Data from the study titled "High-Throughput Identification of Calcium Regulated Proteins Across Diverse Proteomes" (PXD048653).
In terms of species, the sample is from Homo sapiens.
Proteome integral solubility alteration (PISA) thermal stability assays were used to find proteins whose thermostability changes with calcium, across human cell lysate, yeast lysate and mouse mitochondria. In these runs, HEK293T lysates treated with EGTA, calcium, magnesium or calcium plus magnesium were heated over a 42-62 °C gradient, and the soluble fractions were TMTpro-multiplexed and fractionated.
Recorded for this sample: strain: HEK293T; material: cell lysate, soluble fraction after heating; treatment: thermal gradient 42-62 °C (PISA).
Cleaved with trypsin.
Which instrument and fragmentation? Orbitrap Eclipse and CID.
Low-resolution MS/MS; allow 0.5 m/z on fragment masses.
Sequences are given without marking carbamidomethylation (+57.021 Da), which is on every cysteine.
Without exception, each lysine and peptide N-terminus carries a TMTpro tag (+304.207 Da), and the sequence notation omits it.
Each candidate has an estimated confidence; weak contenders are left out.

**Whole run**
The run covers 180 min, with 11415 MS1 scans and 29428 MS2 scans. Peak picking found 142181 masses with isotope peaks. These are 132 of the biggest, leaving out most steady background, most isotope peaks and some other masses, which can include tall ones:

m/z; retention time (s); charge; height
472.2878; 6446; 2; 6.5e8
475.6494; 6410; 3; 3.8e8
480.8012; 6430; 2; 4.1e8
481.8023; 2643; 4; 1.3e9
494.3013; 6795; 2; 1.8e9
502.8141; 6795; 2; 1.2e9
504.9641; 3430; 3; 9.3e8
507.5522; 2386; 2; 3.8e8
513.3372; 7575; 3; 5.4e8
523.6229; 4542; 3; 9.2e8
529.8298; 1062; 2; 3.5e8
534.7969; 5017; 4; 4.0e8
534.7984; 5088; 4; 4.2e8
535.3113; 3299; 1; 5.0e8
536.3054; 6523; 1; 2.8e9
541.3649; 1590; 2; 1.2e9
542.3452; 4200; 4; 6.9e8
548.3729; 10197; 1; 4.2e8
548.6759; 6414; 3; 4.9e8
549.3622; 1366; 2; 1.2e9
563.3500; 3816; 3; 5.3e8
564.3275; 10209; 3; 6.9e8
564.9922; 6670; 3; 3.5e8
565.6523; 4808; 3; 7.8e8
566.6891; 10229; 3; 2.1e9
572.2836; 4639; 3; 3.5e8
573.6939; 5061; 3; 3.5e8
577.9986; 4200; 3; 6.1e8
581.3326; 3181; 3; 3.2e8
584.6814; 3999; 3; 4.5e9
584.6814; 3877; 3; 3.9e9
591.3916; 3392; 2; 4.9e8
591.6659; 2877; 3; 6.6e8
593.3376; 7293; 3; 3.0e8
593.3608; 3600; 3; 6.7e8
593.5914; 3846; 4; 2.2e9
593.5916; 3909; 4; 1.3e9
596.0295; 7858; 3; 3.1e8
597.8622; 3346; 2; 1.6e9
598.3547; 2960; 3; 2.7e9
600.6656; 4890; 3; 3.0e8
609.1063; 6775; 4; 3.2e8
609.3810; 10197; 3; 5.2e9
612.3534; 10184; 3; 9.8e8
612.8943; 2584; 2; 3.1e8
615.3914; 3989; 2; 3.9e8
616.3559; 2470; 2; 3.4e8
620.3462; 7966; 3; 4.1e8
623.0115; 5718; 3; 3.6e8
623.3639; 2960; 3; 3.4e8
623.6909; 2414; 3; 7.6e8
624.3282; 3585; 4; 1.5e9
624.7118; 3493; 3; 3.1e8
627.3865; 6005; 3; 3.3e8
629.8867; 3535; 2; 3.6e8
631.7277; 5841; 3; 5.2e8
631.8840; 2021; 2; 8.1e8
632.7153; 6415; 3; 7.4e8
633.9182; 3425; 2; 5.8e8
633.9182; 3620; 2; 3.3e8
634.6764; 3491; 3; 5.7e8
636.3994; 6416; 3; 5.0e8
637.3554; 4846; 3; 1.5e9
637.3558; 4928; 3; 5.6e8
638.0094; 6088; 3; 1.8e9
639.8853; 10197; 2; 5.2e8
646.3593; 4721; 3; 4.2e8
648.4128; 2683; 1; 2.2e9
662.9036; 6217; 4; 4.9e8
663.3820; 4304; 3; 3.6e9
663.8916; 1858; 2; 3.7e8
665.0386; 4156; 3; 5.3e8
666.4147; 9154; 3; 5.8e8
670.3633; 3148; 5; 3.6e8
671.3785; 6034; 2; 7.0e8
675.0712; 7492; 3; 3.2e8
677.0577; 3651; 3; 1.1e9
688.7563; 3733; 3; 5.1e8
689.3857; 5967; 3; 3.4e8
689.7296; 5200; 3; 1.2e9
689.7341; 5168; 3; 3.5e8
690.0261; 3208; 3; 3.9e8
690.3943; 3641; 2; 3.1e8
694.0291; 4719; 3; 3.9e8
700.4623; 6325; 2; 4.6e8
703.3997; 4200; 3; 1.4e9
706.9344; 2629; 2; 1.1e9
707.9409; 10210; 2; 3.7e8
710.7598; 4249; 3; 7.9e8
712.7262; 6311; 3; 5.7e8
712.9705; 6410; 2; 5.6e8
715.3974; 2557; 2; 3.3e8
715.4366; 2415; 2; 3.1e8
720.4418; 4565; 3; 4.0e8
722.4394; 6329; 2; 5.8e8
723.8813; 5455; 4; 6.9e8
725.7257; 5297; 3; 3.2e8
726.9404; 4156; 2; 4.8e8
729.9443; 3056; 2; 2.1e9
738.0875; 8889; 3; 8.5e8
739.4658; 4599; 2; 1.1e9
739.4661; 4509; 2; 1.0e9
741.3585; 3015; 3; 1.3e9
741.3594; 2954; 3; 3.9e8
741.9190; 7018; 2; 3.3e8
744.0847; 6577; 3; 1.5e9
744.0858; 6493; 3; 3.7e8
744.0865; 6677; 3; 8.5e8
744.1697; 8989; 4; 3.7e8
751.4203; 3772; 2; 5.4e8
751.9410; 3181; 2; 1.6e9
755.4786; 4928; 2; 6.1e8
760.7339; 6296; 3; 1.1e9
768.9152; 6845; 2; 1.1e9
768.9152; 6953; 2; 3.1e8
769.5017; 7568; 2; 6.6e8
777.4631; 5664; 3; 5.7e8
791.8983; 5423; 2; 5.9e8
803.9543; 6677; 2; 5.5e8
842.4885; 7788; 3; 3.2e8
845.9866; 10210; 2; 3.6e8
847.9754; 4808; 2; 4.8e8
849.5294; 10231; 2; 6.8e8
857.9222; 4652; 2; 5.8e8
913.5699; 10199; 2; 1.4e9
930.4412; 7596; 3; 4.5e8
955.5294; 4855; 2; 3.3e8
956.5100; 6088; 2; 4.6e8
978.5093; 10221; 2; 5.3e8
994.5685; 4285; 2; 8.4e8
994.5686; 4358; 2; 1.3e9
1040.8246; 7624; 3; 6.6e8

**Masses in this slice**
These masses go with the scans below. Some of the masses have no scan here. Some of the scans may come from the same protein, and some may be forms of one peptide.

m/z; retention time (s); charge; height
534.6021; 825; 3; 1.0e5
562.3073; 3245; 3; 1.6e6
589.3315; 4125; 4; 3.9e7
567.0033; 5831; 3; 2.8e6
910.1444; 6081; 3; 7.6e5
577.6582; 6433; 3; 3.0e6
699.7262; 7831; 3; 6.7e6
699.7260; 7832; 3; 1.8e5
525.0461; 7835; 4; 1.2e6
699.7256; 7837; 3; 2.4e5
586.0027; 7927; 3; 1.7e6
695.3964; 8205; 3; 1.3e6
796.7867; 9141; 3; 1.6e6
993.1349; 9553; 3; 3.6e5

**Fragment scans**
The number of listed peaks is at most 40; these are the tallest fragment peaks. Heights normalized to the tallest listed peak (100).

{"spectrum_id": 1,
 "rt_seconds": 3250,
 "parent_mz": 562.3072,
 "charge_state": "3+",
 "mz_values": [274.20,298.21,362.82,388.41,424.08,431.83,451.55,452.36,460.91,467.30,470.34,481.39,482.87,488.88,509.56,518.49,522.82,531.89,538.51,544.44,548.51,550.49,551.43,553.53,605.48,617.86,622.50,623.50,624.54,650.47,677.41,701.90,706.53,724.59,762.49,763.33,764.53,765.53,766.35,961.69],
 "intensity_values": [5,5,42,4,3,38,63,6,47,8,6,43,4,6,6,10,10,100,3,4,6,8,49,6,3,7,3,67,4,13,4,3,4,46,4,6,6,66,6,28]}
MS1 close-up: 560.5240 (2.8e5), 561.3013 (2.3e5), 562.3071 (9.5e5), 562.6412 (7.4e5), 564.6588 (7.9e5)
Fragment matches: 451.55 is y1 +K | 623.50 is y3 +GD | 724.59 is y4 +T | 362.82 is y4++ | 460.91 is y6++ +PV | 518.49 is y7++ +D | 551.43 is b2 +DM | 650.47 is b3 +V | 765.53 is b4 +D | 431.83 is b5++ +P | 961.69 is b6 +V | 481.39 is b6++ | 531.89 is b7++ +T | 617.86 is b9++ +GD | 548.51 is y2-H2O | 605.48 is y3-H2O | 706.53 is y4-H2O | 522.82 is b7-H2O++ | 622.50 is a3 | 452.36 is y1 iso1 | 766.35 is b4 iso1
Putative IDs:
#1 DMVDPVTGDK, 99%

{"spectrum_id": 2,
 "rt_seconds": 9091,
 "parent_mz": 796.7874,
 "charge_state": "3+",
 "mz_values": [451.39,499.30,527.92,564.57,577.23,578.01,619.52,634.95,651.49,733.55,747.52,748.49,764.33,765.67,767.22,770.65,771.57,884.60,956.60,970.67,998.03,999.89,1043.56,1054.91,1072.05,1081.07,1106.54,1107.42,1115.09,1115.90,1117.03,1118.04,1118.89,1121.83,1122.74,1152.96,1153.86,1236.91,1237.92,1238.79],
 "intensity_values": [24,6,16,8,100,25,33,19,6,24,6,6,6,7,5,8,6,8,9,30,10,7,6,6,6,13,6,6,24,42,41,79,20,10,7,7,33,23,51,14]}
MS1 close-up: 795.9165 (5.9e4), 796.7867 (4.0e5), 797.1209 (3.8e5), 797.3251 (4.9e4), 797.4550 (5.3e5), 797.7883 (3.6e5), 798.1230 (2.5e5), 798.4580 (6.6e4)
Fragment matches: 451.39 is y1 +K | 564.57 is y2 +L | 651.49 is y3 +S | 1152.96 is y7 | 577.23 is y7++ | 747.52 is b4 | 1121.83 is b7 +CVD | 1236.91 is b8 +D | 770.65 is b10++ +FR | 733.55 is y4-NH3 | 1122.74 is b7 iso1
Putative IDs:
#1 SIIECVDDFRVVSLK, 99%

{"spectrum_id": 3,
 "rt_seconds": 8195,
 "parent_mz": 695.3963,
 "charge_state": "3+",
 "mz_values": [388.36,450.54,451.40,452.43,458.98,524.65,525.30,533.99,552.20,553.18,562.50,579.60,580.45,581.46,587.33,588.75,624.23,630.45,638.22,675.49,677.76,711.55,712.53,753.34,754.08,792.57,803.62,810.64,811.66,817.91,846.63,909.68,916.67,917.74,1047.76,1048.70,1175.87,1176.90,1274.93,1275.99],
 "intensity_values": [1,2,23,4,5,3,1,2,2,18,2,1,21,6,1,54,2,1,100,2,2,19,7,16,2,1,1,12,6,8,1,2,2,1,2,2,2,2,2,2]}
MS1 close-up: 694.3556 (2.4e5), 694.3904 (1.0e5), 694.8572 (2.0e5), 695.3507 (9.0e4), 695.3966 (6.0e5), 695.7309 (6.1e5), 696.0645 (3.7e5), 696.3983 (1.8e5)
Fragment matches: 451.40 is y1 +K | 580.45 is y2 +E | 711.55 is y3 +M | 810.64 is y4 +V | 909.68 is y5 +V | 803.62 is b4 | 916.67 is b5 +L | 458.98 is b5++ | 524.65 is b6++ +M | 553.18 is b7++ +G | 1175.87 is b8 +A | 588.75 is b8++ | 638.22 is b9++ +V | 753.34 is b11++ +VM | 817.91 is b12++ +E | 452.43 is y1 iso1 | 581.46 is y2 iso1 | 712.53 is y3 iso1 | 811.66 is y4 iso1 | 917.74 is b5 iso1 | 1176.90 is b8 iso1
Putative IDs:
#1 LQEQLMGAVVMEK, 99%

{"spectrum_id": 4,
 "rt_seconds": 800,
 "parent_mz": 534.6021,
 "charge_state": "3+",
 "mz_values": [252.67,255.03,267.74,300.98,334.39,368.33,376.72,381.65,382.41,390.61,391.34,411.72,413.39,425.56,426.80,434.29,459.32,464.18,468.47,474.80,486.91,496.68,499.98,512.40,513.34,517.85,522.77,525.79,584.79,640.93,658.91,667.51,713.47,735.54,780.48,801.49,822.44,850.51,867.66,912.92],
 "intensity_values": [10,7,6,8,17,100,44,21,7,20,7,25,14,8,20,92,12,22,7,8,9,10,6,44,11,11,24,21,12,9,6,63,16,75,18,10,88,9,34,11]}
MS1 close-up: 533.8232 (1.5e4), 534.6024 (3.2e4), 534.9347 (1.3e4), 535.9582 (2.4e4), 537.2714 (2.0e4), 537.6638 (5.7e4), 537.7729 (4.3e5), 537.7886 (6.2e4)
Fragment matches: 735.54 is y6 | 368.33 is y6++ | 822.44 is y7 +S | 411.72 is y7++ | 468.47 is y8++ +I | 667.51 is b3 +TM[Oxidation]N | 780.48 is b4 +I | 867.66 is b5 +S | 434.29 is b5++ | 425.56 is b5-H2O++
Putative IDs:
#1 TM[Oxidation]NISPEQPQH, 98%

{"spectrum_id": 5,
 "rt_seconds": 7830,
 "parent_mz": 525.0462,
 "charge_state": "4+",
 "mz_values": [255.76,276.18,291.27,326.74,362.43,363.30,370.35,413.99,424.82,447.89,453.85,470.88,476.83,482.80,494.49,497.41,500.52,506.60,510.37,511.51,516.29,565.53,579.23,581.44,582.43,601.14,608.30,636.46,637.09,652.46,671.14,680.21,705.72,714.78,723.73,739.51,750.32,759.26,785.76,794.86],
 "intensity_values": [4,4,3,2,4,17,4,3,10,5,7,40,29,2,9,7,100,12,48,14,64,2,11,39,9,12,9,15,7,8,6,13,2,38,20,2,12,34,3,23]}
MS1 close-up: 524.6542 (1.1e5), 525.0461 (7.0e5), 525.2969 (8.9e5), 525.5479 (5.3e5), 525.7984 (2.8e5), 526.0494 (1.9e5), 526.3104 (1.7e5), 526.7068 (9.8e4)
Fragment matches: 276.18 is y2 +TR | 363.30 is y3 +S | 510.37 is y4 +F | 255.76 is y4++ | 581.44 is y5 +A | 291.27 is y5++ | 652.46 is y6 +A | 326.74 is y6++ | 739.51 is y7 +S | 370.35 is y7++ | 413.99 is y8++ +S | 565.53 is b7++ | 601.14 is b8++ +A | 636.46 is b9++ +A | 680.21 is b10++ +S | 723.73 is b11++ +S | 759.26 is b12++ +A | 794.86 is b13++ +A | 671.14 is b10-H2O++ | 714.78 is b11-H2O++ | 511.51 is y4 iso1 | 582.43 is y5 iso1
Putative IDs:
#1 LLREELAAASSAAFSTR, 99%

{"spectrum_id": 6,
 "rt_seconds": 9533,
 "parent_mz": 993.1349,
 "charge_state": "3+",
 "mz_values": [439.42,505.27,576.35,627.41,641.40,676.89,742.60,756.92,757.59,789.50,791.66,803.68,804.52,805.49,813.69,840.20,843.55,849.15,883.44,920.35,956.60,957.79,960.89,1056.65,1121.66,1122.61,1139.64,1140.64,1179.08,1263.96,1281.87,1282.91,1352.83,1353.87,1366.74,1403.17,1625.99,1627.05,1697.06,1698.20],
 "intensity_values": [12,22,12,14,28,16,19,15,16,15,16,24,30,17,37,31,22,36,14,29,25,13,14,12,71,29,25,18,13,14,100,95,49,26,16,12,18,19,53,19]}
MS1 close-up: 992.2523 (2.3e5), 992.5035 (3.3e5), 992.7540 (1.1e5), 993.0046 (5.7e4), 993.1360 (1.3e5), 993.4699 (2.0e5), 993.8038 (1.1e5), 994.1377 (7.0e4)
Fragment matches: 439.42 is y3 +YTR | 627.41 is y5 +TS | 742.60 is y6 +D | 843.55 is y7 +T | 956.60 is y8 +L | 1281.87 is y11 +PEV | 641.40 is y11++ | 1352.83 is y12 +A | 676.89 is y12++ | 920.35 is y16++ | 1139.64 is b7 | 1625.99 is b11 | 813.69 is b11++ | 1697.06 is b12 +A | 849.15 is b12++ | 803.68 is b4-H2O | 1121.66 is b7-H2O | 840.20 is b12-H2O++ | 804.52 is b11-H2O++ or b4-NH3 | 960.89 is p-H3PO4+++ | 957.79 is y8 iso1 | 1122.61 is b7-H2O iso1 | 1140.64 is b7 iso1 | 1282.91 is y11 iso1 | 1353.87 is y12 iso1 | 1627.05 is b11 iso1 | 1698.20 is b12 iso1
Putative IDs:
#1 TS[Phospho]TFCGTPEFLAPEVLTDTSYTR, 45%
#2 T[Phospho]STFCGTPEFLAPEVLTDTSYTR, 20%
#3 TST[Phospho]FCGTPEFLAPEVLTDTSYTR, 15%
#4 TSTFCGT[Phospho]PEFLAPEVLTDTSYTR, 10%
The doubt is over which residue is modified.

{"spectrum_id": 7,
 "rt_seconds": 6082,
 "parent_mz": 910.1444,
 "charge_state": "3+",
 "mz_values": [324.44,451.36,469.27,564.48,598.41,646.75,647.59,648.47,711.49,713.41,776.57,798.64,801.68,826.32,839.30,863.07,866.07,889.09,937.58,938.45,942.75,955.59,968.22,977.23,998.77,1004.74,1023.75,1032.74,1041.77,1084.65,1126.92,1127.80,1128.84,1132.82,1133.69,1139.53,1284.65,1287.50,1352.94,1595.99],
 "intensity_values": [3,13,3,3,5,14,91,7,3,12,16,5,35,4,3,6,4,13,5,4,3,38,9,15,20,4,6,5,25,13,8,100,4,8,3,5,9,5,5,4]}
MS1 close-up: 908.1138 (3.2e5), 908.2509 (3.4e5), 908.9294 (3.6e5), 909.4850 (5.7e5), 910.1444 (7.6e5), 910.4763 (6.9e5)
Fragment matches: 451.36 is y1 +K | 647.59 is y3 +PV | 324.44 is y3++ | 776.57 is y4 +E | 1004.74 is y6 +DL | 801.68 is y11++ | 866.07 is y12++ +E | 1126.92 is y17++ | 564.48 is b3 +TAS | 711.49 is b4 +F | 998.77 is b7 +SSL | 1127.80 is b8 +E | 1352.94 is b10 +PQ | 1595.99 is b12 +DQ | 863.07 is b13++ +E | 977.23 is b15++ +DL | 1041.77 is b16++ +E | 968.22 is b15-H2O++ | 1032.74 is b16-H2O++ | 648.47 is y3 iso1 | 1128.84 is b8 iso1
Putative IDs:
#1 TASFSSLEPQDQEDLEPVK, 99%

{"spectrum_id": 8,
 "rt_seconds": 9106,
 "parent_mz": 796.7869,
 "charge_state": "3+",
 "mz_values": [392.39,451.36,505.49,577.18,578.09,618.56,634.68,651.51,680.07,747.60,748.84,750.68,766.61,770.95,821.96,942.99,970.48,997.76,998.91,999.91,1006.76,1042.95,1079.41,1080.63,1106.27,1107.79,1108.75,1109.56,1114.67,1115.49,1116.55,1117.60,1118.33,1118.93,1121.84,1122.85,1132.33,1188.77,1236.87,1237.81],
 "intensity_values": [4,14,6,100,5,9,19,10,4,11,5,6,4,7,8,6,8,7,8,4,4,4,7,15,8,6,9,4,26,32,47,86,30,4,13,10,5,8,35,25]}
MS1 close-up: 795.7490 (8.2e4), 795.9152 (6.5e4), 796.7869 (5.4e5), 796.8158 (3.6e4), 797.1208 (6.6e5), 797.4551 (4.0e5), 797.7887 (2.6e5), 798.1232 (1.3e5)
Same precursor as scan 2 and at about the same time. Recurring here: scan 2's b4, b7, b8, y1, y3 and y7++.
Fragment matches: 451.36 is y1 +K | 651.51 is y3 +SL | 750.68 is y4 +V | 577.18 is y7++ +FRV | 634.68 is y8++ +D | 998.91 is y14++ | 392.39 is b1 +S | 505.49 is b2 +I | 618.56 is b3 +I | 747.60 is b4 +E | 1006.76 is b6 +CV | 1121.84 is b7 +D | 1236.87 is b8 +D | 1122.85 is b7 iso1 | 1237.81 is b8 iso1
Putative IDs:
#1 SIIECVDDFRVVSLK, 99%

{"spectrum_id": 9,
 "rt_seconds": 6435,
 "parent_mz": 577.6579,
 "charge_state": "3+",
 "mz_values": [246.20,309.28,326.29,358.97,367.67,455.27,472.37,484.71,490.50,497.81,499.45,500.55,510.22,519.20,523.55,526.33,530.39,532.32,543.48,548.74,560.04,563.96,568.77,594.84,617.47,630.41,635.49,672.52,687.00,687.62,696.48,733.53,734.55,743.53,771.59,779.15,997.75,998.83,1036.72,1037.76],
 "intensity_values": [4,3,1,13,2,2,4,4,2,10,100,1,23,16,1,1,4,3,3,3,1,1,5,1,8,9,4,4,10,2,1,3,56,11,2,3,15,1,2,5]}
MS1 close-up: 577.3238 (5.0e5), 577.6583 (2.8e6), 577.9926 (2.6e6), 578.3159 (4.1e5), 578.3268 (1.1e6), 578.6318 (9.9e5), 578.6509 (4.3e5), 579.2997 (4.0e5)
Fragment matches: 246.20 is y2 +AR | 472.37 is y4 +LL | 543.48 is y5 +A | 672.52 is y6 +E | 771.59 is y7 +V | 997.75 is y9 +PE | 499.45 is y9++ | 635.49 is b3 +NES | 734.55 is b4 +V | 630.41 is b9++ | 687.00 is b10++ +L | 743.53 is b11++ +L | 779.15 is b12++ +A | 617.47 is b3-H2O | 998.83 is y9 iso1
Putative IDs:
#1 NESVPEVEALLAR, 99%

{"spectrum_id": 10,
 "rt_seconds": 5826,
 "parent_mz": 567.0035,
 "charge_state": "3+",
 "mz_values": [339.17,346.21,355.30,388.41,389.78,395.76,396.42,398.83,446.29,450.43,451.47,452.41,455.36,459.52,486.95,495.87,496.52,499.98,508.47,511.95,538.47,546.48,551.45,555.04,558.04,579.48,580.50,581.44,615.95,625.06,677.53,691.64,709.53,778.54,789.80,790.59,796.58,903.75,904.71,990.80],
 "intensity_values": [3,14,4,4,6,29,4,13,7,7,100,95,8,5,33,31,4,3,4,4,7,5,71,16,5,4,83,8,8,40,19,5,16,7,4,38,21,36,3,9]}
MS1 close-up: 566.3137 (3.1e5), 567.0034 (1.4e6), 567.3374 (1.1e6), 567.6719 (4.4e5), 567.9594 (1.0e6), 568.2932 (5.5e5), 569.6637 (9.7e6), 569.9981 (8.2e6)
Fragment matches: 451.47 is y1 +K | 580.50 is y2 +E | 709.53 is y3 +E | 355.30 is y3++ | 796.58 is y4 +S | 398.83 is y4++ | 455.36 is y5++ +L | 511.95 is y6++ +L | 546.48 is b2 +QL | 677.53 is b3 +M | 790.59 is b4 +L | 395.76 is b4++ | 903.75 is b5 +L | 990.80 is b6 +S | 495.87 is b6++ | 625.06 is b8++ +EE | 778.54 is y4-H2O | 486.95 is b6-H2O++ | 551.45 is b7-H2O++ | 615.95 is b8-H2O++ | 581.44 is y2 iso1 | 904.71 is b5 iso1
Putative IDs:
#1 QLMLLSEEK, 99%

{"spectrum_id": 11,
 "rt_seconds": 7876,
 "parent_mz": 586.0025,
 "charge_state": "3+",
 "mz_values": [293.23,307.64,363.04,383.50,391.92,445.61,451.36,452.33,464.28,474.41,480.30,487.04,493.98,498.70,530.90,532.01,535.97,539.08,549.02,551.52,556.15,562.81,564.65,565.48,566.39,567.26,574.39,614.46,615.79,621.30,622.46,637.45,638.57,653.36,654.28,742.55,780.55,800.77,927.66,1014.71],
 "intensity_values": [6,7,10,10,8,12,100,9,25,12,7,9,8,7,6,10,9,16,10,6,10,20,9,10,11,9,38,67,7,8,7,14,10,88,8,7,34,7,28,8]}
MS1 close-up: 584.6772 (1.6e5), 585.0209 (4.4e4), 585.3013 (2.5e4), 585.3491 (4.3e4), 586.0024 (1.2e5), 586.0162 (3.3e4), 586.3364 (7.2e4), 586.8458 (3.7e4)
Fragment matches: 451.36 is y1 +K | 614.46 is y2 +Y | 307.64 is y2++ | 742.55 is y3 +Q | 780.55 is b4 | 927.66 is b5 +F | 464.28 is b5++ | 1014.71 is b6 +S | 653.36 is b8++ +QY | 498.70 is b6-H2O++ | 562.81 is y6++ or b7-H2O++ | 452.33 is y1 iso1
Putative IDs:
#1 LQSFFSQYK, 90%

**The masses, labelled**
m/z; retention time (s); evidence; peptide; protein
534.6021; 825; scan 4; TM[Oxidation]NISPEQPQH; SEC23IP
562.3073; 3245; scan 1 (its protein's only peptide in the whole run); DMVDPVTGDK; NOSIP (rests on one peptide)
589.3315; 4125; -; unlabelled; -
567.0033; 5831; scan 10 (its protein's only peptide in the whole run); QLMLLSEEK; HOOK2 (rests on one peptide)
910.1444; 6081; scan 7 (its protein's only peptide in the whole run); TASFSSLEPQDQEDLEPVK; CHFR (rests on one peptide)
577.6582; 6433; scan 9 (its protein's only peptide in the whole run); NESVPEVEALLAR; DIAPH3 (rests on one peptide)
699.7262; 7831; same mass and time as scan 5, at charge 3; LLREELAAASSAAFSTR; PKN1
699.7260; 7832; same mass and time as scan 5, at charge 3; LLREELAAASSAAFSTR; PKN1
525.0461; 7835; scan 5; LLREELAAASSAAFSTR; PKN1
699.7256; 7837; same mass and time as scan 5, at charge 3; LLREELAAASSAAFSTR; PKN1
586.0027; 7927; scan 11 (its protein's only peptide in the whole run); LQSFFSQYK; ATR (rests on one peptide)
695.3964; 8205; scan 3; LQEQLMGAVVMEK; VPS4A
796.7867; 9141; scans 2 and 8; SIIECVDDFRVVSLK; SEC23IP
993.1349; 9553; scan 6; TS[Phospho]TFCGTPEFLAPEVLTDTSYTR (site uncertain); PKN1

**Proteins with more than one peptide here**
- Scans 2, 4 and 8: 2 peptides of SEC23-interacting protein (SEC23IP, Q9Y6Y8). These scans cover residues 463-477 and 990-1000 of its 1000 residues.
- Scans 5 and 6: 2 peptides of Serine/threonine-protein kinase N1 (PKN1, Q16512). These scans cover residues 287-303 and 772-794 of its 942 residues.